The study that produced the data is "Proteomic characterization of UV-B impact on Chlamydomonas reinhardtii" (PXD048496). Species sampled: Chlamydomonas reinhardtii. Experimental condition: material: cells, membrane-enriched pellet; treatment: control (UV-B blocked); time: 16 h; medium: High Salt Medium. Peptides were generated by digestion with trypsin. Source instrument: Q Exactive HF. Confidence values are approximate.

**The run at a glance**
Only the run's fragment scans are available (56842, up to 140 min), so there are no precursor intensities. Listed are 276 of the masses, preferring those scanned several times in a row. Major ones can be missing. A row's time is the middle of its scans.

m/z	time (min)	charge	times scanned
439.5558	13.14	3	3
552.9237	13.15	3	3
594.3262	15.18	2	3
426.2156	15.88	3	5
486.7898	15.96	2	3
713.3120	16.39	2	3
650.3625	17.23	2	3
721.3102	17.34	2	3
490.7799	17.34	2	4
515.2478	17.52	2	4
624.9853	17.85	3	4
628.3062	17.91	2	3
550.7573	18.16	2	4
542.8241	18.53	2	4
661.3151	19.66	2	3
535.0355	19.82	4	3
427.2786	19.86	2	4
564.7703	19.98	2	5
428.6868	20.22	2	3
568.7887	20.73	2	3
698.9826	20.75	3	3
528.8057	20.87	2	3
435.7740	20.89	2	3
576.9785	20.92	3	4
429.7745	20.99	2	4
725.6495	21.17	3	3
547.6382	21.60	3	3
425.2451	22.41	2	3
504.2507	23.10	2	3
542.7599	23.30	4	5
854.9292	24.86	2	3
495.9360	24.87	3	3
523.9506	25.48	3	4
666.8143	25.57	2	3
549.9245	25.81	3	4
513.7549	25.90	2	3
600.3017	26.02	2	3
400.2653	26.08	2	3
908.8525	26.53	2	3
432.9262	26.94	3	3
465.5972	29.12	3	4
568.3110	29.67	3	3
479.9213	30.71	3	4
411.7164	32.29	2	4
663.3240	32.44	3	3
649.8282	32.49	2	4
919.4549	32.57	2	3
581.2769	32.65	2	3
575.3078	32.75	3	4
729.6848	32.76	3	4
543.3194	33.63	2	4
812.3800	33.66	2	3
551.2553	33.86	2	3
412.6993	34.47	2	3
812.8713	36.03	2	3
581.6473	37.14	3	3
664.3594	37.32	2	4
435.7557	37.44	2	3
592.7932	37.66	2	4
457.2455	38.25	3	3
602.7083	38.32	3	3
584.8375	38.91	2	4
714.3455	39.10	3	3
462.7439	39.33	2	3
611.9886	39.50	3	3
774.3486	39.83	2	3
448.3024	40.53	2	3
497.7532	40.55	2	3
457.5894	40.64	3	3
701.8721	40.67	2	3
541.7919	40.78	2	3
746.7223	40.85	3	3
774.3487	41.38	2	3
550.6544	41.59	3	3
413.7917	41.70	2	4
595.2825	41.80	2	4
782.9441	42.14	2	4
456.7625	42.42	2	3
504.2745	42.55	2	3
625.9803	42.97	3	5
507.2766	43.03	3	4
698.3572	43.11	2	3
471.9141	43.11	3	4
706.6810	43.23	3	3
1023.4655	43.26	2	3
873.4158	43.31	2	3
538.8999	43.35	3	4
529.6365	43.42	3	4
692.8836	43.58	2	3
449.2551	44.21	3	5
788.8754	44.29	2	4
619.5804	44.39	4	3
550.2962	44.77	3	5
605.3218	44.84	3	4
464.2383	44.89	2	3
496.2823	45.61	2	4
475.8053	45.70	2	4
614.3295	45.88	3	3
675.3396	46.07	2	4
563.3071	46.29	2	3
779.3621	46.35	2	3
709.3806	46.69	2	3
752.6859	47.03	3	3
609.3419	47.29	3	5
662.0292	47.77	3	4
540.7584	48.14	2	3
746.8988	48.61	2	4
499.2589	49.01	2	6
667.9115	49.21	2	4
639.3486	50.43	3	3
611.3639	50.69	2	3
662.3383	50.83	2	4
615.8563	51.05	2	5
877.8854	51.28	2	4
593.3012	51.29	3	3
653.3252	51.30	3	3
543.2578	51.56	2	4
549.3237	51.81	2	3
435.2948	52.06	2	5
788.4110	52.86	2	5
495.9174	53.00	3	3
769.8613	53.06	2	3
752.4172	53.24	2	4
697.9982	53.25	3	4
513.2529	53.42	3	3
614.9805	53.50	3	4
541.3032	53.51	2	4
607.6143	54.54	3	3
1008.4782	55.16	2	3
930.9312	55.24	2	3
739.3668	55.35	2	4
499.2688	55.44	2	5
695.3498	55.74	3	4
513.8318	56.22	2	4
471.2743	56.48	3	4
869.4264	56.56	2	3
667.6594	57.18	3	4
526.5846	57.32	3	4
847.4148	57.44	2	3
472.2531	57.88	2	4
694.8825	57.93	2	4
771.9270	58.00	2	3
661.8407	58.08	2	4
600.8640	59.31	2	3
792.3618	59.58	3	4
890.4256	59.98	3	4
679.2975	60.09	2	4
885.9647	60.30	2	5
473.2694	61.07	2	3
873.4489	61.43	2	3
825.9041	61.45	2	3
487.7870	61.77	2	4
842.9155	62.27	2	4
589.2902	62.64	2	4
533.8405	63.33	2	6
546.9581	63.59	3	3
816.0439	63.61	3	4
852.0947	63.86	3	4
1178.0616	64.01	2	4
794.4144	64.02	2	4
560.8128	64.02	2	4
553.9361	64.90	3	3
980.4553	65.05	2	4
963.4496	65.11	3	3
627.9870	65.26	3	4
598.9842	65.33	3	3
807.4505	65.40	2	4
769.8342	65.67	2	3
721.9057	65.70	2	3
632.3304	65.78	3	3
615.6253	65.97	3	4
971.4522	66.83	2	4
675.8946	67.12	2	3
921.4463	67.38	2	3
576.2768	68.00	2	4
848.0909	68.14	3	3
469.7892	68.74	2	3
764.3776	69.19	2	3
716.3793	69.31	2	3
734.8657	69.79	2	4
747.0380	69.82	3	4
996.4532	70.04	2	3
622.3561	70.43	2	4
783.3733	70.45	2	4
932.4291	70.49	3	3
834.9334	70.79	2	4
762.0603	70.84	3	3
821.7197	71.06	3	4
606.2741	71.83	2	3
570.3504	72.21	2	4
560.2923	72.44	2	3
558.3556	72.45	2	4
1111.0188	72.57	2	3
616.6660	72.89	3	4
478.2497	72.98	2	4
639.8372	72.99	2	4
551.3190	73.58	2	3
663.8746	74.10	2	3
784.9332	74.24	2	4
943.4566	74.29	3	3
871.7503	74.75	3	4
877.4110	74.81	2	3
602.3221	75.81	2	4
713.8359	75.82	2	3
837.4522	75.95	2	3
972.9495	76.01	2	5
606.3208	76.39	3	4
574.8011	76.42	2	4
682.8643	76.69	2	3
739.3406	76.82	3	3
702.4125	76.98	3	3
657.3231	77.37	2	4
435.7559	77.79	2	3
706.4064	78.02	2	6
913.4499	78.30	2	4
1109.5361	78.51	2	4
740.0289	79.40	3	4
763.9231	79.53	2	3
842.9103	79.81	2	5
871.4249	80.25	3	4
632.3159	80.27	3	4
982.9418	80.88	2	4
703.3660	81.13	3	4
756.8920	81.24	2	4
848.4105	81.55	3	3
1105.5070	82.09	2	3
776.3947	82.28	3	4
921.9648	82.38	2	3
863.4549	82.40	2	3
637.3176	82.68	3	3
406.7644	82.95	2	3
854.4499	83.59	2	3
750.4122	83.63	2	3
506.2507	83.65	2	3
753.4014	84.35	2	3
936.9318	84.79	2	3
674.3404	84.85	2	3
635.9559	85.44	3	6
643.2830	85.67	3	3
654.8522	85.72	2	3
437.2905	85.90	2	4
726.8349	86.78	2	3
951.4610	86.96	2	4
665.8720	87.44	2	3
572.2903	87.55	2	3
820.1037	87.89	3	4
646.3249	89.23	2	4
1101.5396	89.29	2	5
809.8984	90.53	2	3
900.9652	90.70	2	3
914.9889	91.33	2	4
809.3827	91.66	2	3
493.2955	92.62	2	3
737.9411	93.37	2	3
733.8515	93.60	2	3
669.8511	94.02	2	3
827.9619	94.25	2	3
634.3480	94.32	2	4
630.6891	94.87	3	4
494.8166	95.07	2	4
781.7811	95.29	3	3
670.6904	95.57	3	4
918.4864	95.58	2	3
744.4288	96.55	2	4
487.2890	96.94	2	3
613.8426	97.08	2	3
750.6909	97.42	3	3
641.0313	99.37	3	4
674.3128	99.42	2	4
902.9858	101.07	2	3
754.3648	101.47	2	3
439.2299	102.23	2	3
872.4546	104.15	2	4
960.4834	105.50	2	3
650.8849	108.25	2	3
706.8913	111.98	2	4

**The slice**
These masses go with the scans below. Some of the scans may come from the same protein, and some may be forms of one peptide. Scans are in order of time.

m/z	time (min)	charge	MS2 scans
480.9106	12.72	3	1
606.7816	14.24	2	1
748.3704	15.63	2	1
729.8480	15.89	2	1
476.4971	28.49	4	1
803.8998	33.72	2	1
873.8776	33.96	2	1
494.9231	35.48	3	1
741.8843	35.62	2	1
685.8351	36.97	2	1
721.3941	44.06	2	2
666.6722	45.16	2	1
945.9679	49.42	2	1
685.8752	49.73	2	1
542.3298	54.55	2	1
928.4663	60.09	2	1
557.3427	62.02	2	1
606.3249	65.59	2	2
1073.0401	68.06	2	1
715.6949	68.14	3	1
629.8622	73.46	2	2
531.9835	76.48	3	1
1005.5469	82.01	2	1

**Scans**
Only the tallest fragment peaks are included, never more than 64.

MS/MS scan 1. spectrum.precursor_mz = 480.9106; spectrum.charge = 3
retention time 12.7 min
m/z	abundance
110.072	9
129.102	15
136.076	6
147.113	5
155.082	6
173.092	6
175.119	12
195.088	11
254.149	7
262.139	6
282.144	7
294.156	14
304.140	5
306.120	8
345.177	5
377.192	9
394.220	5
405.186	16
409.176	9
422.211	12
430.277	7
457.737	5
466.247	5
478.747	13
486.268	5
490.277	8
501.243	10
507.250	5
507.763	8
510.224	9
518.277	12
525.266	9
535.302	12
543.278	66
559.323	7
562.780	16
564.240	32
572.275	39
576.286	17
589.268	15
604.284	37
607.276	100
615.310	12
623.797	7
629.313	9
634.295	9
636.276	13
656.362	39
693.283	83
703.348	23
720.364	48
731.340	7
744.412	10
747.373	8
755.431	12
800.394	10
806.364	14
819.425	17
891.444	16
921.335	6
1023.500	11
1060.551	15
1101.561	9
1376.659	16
Ion assignments: 147.113 (y1); 262.139 (y2); 409.176 (y3); 510.224 (y4); 607.276 (y5); 304.140 (y5++); 720.364 (y6); 819.425 (y7); 478.747 (y8++); 507.250 (y9++); 466.247 (b9++); 129.102 (y1-H2O); 345.177 (y3-CH4SO); 543.278 (y5-CH4SO); 589.268 (y5-H2O); 656.362 (y6-CH4SO); 755.431 (y7-CH4SO); 562.780 (y10-NH3++); 282.144 (b3-H2O); 604.284 (b6-H2O); 703.348 (b7-H2O); 457.737 (b9-NH3++); 507.763 (b10-H2O++); 173.092 (a2); 294.156 (internal GHV); 110.072 (H immonium)
Proposed peptide: EAVQGHVLPTM[Oxidation]DK
P(correct): 0.99
Close rivals: n/a
Apparently also in the isolation window: ERYDEIANEM[Oxidation]R (3+, m/z 481.22): 175.119 (y1); 564.240 (b4); 636.276 (y5); 693.283 (b5); 806.364 (b6)

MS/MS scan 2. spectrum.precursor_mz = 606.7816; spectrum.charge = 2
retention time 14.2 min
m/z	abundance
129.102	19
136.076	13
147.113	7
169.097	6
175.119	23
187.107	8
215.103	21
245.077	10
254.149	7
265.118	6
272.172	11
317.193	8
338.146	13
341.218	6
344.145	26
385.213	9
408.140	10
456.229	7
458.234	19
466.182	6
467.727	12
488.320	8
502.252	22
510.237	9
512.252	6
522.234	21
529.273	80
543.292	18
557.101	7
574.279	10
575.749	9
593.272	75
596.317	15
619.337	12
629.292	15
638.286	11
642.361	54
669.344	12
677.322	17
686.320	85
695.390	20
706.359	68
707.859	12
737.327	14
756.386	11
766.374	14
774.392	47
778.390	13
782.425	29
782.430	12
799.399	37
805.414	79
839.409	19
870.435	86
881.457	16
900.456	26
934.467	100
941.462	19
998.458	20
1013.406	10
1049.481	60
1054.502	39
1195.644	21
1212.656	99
Ion assignments: 175.119 (y1); 522.234 (y4); 593.272 (y5); 706.359 (y6); 998.458 (y8); 215.103 (b2); 344.145 (b3); 458.234 (y4-CH4SO); 529.273 (y5-CH4SO); 642.361 (y6-CH4SO); 934.467 (y8-CH4SO); 187.107 (a2); 136.076 (Y immonium)
Proposed peptide: VDEYIAAM[Oxidation]ER
P(correct): 0.99
Close rivals: n/a

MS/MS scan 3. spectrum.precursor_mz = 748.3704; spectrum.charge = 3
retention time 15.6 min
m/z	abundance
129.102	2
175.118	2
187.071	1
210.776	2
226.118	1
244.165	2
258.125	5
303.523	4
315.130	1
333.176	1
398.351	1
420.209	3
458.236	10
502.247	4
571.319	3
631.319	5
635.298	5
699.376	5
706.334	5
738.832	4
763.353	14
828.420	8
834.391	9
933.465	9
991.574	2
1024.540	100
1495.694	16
Ion assignments: 333.176 (y3); 420.209 (y4); 635.298 (y7); 706.334 (y8); 763.353 (y9); 834.391 (y10); 933.465 (y11); 129.102 (y1-H2O); 458.236 (y11-H2O++); 226.118 (b3-H2O)
Proposed peptide: TAAEAEAPQGGGAVVVAGAGSASGEK selected as M+1
P(correct): 0.90
Close rivals: n/a

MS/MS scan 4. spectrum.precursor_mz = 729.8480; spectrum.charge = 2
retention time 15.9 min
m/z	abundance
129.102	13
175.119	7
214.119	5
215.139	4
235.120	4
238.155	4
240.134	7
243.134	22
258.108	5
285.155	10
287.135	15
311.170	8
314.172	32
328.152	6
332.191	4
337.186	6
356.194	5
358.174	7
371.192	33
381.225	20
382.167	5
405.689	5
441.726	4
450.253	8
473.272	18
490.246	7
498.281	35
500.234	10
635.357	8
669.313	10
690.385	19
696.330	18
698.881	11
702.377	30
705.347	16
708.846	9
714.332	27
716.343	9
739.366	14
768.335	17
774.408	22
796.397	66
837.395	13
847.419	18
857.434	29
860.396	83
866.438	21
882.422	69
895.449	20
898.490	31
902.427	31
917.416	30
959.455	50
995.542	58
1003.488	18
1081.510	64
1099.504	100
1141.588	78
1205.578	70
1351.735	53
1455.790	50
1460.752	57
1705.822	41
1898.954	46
Ion assignments: 381.225 (y3); 716.343 (y6); 860.396 (y8); 959.455 (y9); 243.134 (b2); 314.172 (b3); 371.192 (b4); 500.234 (b5); 129.102 (y1-H2O); 796.397 (y8-CH4SO); 215.139 (a2)
Proposed peptide: [Formyl]-TIAGEVGSSTM[Oxidation]PHK
P(correct): 0.75
Close rivals: T[Formyl]IAGEVGSSTM[Oxidation]PHK [0.05]
The peaks do not settle the modification site.

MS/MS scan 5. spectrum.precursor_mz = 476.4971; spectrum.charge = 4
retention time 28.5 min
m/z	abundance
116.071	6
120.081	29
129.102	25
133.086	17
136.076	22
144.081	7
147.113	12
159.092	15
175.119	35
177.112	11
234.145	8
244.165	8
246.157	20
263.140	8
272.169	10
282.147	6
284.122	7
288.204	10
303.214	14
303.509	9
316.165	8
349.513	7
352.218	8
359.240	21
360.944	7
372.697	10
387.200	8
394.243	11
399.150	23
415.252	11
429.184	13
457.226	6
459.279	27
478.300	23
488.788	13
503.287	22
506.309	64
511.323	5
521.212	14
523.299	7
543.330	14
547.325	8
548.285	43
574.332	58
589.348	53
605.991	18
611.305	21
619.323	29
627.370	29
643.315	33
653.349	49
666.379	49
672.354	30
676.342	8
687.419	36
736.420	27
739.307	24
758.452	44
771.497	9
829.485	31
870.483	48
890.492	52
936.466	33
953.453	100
Ion assignments: 175.119 (y1); 303.214 (y2); 503.287 (y4); 574.332 (y5); 687.419 (y6); 758.452 (y7); 829.485 (y8); 415.252 (y8++); 488.788 (y9++); 605.991 (y17+++); 284.122 (internal PGE); 316.165 (internal PFA); 387.200 (internal PFAA); 399.150 (internal PGED); 120.081 (F immonium)
Proposed peptide: STDKPGEDPFAALAAEKR
P(correct): 0.90
Close rivals: n/a

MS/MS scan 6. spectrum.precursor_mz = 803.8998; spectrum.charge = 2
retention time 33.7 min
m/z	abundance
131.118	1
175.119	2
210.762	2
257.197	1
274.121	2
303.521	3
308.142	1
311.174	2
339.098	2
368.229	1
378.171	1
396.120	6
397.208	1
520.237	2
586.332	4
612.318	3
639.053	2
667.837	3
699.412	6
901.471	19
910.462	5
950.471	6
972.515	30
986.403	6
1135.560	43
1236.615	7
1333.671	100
Ion assignments: 175.119 (y1); 586.332 (y5); 699.412 (y6); 901.471 (y8); 972.515 (y9); 1135.560 (y10); 1236.615 (y11); 1333.671 (y12); 274.121 (b2); 368.229 (y3-NH3); 520.237 (internal PTYAS)
Proposed peptide: LC[Carbamidomethyl]PTYASDINSPLR
P(correct): 0.99
Close rivals: n/a

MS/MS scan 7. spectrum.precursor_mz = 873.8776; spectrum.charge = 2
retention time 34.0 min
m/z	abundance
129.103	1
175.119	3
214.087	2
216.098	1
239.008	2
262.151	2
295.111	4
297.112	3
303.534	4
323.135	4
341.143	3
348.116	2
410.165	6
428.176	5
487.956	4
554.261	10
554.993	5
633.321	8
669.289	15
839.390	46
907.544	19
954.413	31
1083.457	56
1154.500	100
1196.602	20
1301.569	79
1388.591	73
Ion assignments: 175.119 (y1); 262.151 (y2); 554.261 (y4); 669.289 (y5); 839.390 (y7); 954.413 (y8); 1083.457 (y9); 1154.500 (y10); 1301.569 (y11); 1388.591 (y12); 341.143 (b3-H2O); 428.176 (b4-H2O); 216.098 (internal QS)
Proposed peptide: ETQSFAEDAVDEYSR
P(correct): 0.99
Close rivals: n/a

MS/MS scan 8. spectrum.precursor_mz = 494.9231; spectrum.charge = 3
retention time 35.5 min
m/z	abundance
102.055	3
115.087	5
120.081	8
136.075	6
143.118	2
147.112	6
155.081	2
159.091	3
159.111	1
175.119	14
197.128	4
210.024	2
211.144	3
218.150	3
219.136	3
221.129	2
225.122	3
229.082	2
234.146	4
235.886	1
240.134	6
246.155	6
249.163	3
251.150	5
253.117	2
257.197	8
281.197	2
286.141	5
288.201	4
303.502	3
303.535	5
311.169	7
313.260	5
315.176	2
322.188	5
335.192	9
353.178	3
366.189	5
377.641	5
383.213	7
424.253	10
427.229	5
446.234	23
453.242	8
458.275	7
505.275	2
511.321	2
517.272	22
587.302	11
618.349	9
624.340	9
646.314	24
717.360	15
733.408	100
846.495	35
Ion assignments: 175.119 (y1); 246.155 (y2); 446.234 (y4); 517.272 (y5); 646.314 (y6); 717.360 (y7); 240.134 (b3); 311.169 (b4); 453.242 (b6); 115.087 (a2); 424.253 (internal PAAAL); 102.055 (E immonium)
Proposed peptide: AAPAAALAEAEAAEAR
P(correct): 0.99
Close rivals: n/a

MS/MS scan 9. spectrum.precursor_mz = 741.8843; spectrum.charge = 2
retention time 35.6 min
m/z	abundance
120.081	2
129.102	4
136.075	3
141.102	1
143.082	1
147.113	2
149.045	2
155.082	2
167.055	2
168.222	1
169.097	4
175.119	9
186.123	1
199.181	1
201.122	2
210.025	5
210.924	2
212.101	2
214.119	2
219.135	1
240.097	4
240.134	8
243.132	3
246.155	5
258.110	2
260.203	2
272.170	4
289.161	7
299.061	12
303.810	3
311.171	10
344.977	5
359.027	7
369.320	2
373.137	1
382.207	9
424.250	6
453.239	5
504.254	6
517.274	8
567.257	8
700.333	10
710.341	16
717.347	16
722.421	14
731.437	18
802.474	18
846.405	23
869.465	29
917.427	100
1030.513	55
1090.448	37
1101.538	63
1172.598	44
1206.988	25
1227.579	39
The same neutral mass as scan 8, in a different charge state and at about the same time. The peaks in common include scan 8's b3, b4, b6, y1, y2, y5 and y7.
Ion assignments: 175.119 (y1); 246.155 (y2); 517.274 (y5); 717.347 (y7); 846.405 (y8); 917.427 (y9); 1030.513 (y10); 1101.538 (y11); 1172.598 (y12); 143.082 (b2); 240.134 (b3); 311.171 (b4); 382.207 (b5); 453.239 (b6); 700.333 (y7-NH3); 141.102 (internal AP-CO); 169.097 (internal AP); 214.119 (internal AAA)
Proposed peptide: AAPAAALAEAEAAEAR
P(correct): 0.99
Close rivals: n/a

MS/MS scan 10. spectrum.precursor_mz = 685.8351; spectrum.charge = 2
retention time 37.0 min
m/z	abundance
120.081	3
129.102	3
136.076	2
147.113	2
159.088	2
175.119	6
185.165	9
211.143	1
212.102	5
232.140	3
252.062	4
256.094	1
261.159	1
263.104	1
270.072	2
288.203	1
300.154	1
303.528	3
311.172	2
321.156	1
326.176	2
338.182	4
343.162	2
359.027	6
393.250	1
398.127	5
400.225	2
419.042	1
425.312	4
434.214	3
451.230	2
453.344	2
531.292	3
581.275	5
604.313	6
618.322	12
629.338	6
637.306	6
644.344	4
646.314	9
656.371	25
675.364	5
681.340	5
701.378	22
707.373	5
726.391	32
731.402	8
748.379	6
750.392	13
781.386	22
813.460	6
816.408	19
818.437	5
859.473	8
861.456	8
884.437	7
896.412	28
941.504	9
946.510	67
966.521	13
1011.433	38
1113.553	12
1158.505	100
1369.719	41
Ion assignments: 175.119 (y1); 338.182 (y2); 781.386 (y6); 896.412 (y7); 1011.433 (y8); 1158.505 (y9); 321.156 (y2-NH3); 185.165 (a2); 343.162 (internal VNE); 120.081 (F immonium); 136.076 (Y immonium)
Proposed peptide: LVFDDTVNEYR
P(correct): 0.99
Close rivals: n/a

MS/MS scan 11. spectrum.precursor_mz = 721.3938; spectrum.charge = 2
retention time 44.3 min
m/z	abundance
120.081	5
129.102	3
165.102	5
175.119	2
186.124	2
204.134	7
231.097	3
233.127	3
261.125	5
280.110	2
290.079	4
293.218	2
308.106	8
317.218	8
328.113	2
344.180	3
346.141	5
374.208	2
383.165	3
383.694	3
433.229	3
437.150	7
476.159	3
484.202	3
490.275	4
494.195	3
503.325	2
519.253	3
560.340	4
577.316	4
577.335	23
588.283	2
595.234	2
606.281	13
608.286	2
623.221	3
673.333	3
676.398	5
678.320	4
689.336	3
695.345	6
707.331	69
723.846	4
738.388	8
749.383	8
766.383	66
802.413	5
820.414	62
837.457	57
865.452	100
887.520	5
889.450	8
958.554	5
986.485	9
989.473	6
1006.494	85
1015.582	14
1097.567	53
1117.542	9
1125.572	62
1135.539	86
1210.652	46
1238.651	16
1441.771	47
Ion assignments: 204.134 (y2); 317.218 (y3); 577.335 (y5); 676.398 (y6); 383.165 (b3); 695.345 (b6); 766.383 (b7); 383.694 (b7++); 865.452 (b8); 433.229 (b8++); 1125.572 (b10); 1238.651 (b11); 129.102 (y1-H2O); 186.124 (y2-H2O); 494.195 (b4-NH3); 678.320 (b6-NH3); 738.388 (a7); 837.457 (a8); 1097.567 (a10); 1210.652 (a11); 1441.771 (precursor); 374.208 (internal PYL)
Proposed peptide: [Gln->pyro-Glu]-QRDQLAAVPYLGK
P(correct): 0.99
Close rivals: n/a

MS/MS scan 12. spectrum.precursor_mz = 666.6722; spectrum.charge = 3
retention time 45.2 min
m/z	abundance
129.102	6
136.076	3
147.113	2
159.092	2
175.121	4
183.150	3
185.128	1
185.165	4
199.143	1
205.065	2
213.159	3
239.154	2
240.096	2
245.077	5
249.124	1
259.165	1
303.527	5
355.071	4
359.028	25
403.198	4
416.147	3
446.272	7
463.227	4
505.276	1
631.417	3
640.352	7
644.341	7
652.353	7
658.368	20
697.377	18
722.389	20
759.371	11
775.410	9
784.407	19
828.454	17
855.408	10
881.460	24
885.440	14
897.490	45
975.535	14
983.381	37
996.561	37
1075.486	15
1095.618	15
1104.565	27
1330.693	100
Ion assignments: 175.121 (y1); 446.272 (y4); 640.352 (y6); 697.377 (y7); 784.407 (y8); 897.490 (y9); 996.561 (y10); 1095.618 (y11); 205.065 (b2); 775.410 (y15-NH3++)
Proposed peptide: M[Oxidation]GLNDQDIVVLSGGHTLGR
P(correct): 0.99
Close rivals: n/a

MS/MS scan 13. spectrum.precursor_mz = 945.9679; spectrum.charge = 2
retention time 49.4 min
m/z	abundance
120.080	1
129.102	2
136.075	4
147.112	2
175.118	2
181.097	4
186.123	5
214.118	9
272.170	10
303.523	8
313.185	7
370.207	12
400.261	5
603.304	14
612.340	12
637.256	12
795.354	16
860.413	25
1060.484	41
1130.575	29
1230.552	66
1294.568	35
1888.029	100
Ion assignments: 147.112 (y1); 603.304 (y6); 860.413 (y9); 1060.484 (y11); 1294.568 (y13); 214.118 (b2); 313.185 (b3); 370.207 (b4); 129.102 (y1-H2O); 1230.552 (y13-CH4SO); 186.123 (a2)
Proposed peptide: NVVGLISM[Oxidation]AEGAEAGQEAK selected as M+1
P(correct): 0.90
Close rivals: n/a

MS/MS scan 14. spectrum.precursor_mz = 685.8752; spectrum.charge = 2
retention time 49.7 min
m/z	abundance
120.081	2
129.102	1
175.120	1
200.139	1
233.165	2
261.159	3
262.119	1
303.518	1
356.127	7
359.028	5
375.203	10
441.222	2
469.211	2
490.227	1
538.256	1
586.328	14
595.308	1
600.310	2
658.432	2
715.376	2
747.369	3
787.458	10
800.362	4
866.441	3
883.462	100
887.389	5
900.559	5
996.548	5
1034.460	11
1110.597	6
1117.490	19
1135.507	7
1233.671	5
Ion assignments: 175.120 (y1); 586.328 (y6); 715.376 (y7); 883.462 (y9); 996.548 (y10); 1110.597 (y11); 261.159 (b2); 375.203 (b3); 866.441 (y9-NH3); 233.165 (a2); 262.119 (internal FN); 595.308 (internal PAEPVT); 120.081 (F immonium)
Proposed peptide: LFNLPAEPVTGGR
P(correct): 0.99
Close rivals: n/a

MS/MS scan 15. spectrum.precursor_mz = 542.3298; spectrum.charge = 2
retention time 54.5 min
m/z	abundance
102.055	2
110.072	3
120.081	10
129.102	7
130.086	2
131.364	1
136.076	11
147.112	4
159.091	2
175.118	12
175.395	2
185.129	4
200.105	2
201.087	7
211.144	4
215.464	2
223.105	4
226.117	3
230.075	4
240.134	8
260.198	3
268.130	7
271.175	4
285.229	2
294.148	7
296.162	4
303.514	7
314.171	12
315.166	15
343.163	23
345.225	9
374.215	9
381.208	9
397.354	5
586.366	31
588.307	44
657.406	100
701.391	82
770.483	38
Ion assignments: 175.118 (y1); 374.215 (y3); 586.366 (y5); 657.406 (y6); 770.483 (y7); 201.087 (b2); 314.171 (b3); 296.162 (b3-H2O); 102.055 (a1); 185.129 (internal AL)
Proposed peptide: EALLALVAQR
P(correct): 0.99
Close rivals: n/a

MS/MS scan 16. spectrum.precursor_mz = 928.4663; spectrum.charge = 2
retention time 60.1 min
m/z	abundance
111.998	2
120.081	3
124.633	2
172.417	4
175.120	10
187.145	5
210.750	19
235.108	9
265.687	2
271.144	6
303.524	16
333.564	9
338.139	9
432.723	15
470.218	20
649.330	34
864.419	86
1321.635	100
Ion assignments: 175.120 (y1); 649.330 (y5); 864.419 (y7); 1321.635 (y12); 235.108 (b2); 120.081 (F immonium)
Proposed peptide: AYVSLSDAALSQPFTER selected as M+1
P(correct): 0.90
Close rivals: n/a

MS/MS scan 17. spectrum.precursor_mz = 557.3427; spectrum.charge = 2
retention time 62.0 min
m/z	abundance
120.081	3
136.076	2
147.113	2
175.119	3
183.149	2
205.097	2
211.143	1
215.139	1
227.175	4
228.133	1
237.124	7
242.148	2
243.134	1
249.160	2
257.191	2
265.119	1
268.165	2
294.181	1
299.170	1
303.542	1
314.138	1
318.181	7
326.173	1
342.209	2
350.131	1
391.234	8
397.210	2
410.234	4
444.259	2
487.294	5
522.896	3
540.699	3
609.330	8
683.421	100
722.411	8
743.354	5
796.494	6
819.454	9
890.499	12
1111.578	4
Ion assignments: 175.119 (y1); 487.294 (y4); 683.421 (y6); 342.209 (y6++); 205.097 (b2); 318.181 (b3); 183.149 (internal IP-CO); 211.143 (internal IP); 227.175 (internal LI); 242.148 (internal IQ); 268.165 (internal PVA); 120.081 (F immonium)
Proposed peptide: FGLIPVAIQR
P(correct): 0.98
Close rivals: n/a

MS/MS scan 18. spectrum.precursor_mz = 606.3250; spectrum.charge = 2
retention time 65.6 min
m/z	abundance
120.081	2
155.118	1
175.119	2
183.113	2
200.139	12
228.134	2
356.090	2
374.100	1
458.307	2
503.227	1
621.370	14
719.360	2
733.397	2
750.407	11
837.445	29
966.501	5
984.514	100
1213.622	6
Ion assignments: 175.119 (y1); 458.307 (y4); 621.370 (y5); 750.407 (y6); 837.445 (y7); 984.514 (y8); 228.134 (b2); 966.501 (y8-H2O); 200.139 (a2); 120.081 (F immonium)
Proposed peptide: NIFSEYGLIR
P(correct): 0.99
Close rivals: n/a

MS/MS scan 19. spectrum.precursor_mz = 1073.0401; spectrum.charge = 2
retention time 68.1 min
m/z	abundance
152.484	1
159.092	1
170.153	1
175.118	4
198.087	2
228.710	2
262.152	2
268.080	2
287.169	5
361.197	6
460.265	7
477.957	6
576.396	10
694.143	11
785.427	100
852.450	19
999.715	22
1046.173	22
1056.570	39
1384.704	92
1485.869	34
Ion assignments: 175.118 (y1); 361.197 (y2); 460.265 (y3); 785.427 (y6); 1056.570 (y9); 1384.704 (y12); 198.087 (b3-H2O); 159.092 (W immonium)
Proposed peptide: GTGVFGNQAQETGIPVEVWR
P(correct): 0.90
Close rivals: n/a

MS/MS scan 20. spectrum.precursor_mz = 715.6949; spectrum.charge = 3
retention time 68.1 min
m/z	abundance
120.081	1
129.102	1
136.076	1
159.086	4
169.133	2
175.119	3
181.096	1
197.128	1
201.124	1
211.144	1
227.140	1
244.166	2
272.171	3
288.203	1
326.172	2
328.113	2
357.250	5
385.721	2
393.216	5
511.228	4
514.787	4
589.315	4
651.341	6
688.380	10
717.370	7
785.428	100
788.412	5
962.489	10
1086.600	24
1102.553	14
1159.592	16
Ion assignments: 175.119 (y1); 589.315 (y4); 688.380 (y5); 785.428 (y6); 393.216 (y6++); 169.133 (internal PV-CO); 197.128 (internal PV); 211.144 (internal IP); 326.172 (internal PVE); 120.081 (F immonium)
Proposed peptide: GTGVFGNQAQETGIPVEVWR
P(correct): 0.60
Close rivals: n/a

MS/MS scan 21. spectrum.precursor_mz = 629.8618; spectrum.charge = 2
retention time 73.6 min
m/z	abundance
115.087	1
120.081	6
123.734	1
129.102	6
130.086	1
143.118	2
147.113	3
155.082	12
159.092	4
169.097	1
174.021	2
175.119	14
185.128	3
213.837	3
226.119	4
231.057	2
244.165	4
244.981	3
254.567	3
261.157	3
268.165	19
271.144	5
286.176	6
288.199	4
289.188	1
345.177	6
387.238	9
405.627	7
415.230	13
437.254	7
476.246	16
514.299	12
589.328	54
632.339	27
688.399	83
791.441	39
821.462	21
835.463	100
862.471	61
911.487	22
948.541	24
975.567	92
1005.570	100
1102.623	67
Ion assignments: 175.119 (y1); 476.246 (y4); 589.328 (y5); 688.399 (y6); 835.463 (y7); 948.541 (y8); 1005.570 (y9); 1102.623 (y10); 129.102 (a2); 155.082 (internal PG); 261.157 (internal LF); 268.165 (internal PGL); 415.230 (internal PGLF); 514.299 (internal PGLFV); 120.081 (F immonium)
Proposed peptide: GVPGLFVLSVDR
P(correct): 0.99
Close rivals: n/a

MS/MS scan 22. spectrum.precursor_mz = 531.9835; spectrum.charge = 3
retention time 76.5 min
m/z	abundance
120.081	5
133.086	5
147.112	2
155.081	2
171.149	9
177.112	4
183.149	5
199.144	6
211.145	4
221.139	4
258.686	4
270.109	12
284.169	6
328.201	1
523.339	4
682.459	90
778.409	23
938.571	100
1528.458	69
Ion assignments: 147.112 (y1); 284.169 (y2); 938.571 (y8); 199.144 (b2); 171.149 (a2); 120.081 (F immonium)
Proposed peptide: VVVTQEPLLALFHK
P(correct): 0.90
Close rivals: n/a

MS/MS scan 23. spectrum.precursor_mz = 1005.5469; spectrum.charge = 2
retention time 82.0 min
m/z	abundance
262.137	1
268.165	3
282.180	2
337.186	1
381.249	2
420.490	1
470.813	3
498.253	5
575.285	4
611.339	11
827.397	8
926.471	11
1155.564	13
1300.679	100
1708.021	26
Ion assignments: 262.137 (y2); 1300.679 (y13); 282.180 (b3); 381.249 (b4); 611.339 (b6); 268.165 (internal PAV); 498.253 (internal PAVTE)
Proposed peptide: IPAVTEVPPFSAAANAVLDK
P(correct): 0.90
Close rivals: n/a

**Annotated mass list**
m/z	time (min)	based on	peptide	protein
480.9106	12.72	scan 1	EAVQGHVLPTM[Oxidation]DK	Adenylosuccinate lyase (A0A2K3CZ88)
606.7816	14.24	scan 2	VDEYIAAM[Oxidation]ER	methionine--tRNA ligase (A0A2K3E124)
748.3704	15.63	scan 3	TAAEAEAPQGGGAVVVAGAGSASGEK selected as M+1	Uncharacterized protein (A0A2K3DHV6)
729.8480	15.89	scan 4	[Formyl]-TIAGEVGSSTM[Oxidation]PHK (uncertain)	Adenylosuccinate lyase (A0A2K3CZ88), if the peptide is right
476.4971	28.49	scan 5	STDKPGEDPFAALAAEKR	Ribosome biogenesis regulatory protein (A0A2K3E650)
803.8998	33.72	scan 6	LC[Carbamidomethyl]PTYASDINSPLR	Inositol hexakisphosphate and diphosphoinositol-pentakisphosphate kinase (A0A2K3DY21)
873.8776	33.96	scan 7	ETQSFAEDAVDEYSR	Uncharacterized protein (A8JGL0)
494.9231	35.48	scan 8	AAPAAALAEAEAAEAR	Uncharacterized protein (A0A2K3DHV6)
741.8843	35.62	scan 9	AAPAAALAEAEAAEAR	Uncharacterized protein (A0A2K3DHV6)
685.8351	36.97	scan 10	LVFDDTVNEYR	Ribosome biogenesis regulatory protein (A0A2K3E650)
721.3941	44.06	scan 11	[Gln->pyro-Glu]-QRDQLAAVPYLGK	Adenylosuccinate lyase (A0A2K3CZ88)
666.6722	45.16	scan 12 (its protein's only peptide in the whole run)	M[Oxidation]GLNDQDIVVLSGGHTLGR	apx1 (rests on one peptide)
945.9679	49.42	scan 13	NVVGLISM[Oxidation]AEGAEAGQEAK selected as M+1	Uncharacterized protein (A8JGL0)
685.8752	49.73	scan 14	LFNLPAEPVTGGR	Ribosome biogenesis regulatory protein (A0A2K3E650)
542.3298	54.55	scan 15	EALLALVAQR	Uncharacterized protein (A0A2K3DHV6)
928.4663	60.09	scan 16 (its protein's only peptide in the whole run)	AYVSLSDAALSQPFTER selected as M+1	TOG domain-containing protein (A0A2K3CNJ0) (rests on one peptide)
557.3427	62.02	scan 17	FGLIPVAIQR	SLT3 (or a close relative)
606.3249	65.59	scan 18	NIFSEYGLIR	Adenylosuccinate lyase (A0A2K3CZ88)
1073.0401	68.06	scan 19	GTGVFGNQAQETGIPVEVWR	methionine--tRNA ligase (A0A2K3E124)
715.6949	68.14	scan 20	GTGVFGNQAQETGIPVEVWR (uncertain)	methionine--tRNA ligase (A0A2K3E124), if the peptide is right
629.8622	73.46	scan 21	GVPGLFVLSVDR	SLT3
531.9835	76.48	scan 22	VVVTQEPLLALFHK	Inositol hexakisphosphate and diphosphoinositol-pentakisphosphate kinase (A0A2K3DY21)
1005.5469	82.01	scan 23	IPAVTEVPPFSAAANAVLDK	Adenylosuccinate lyase (A0A2K3CZ88)

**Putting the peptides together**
- Scans 1, 11, 18 and 23: 4 peptides of Adenylosuccinate lyase (CHLRE_13g565450v5, A0A2K3CZ88). These scans cover residues 86-95, 111-130, 200-212 and 257-269 of its 523 residues. Scan 4 may belong here too.
- Scans 2 and 19: 2 peptides of methionine--tRNA ligase (CHLRE_02g087950v5, A0A2K3E124). These scans cover residues 535-554 and 627-636 of its 976 residues. Scan 20 may belong here too.
- Scans 3, 8, 9 and 15: 3 peptides of Uncharacterized protein (CHLRE_08g378750v5, A0A2K3DHV6). These scans cover residues 133-142, 602-617 and 647-672 of its 691 residues.
- Scans 5, 10 and 14: 3 peptides of Ribosome biogenesis regulatory protein (CHLRE_01g020950v5, A0A2K3E650). These scans cover residues 70-82, 125-135 and 156-173 of its 406 residues.
- Scans 6 and 22: 2 peptides of Inositol hexakisphosphate and diphosphoinositol-pentakisphosphate kinase (CHLRE_03g185500v5, A0A2K3DY21). These scans cover residues 412-425 and 1271-1284 of its 1583 residues.
- Scans 7 and 13: 2 peptides of Uncharacterized protein (CHLRE_12g497850v5, A8JGL0). These scans cover residues 66-80 and 198-216 of its 216 residues.
- Scans 17 and 21: 2 peptides of Probable sodium/sulfate cotransporter 3 (SLT3, A8IHV3). These scans cover residues 357-366 and 443-454 of its 896 residues. 1 of the peptides could also come from a close relative.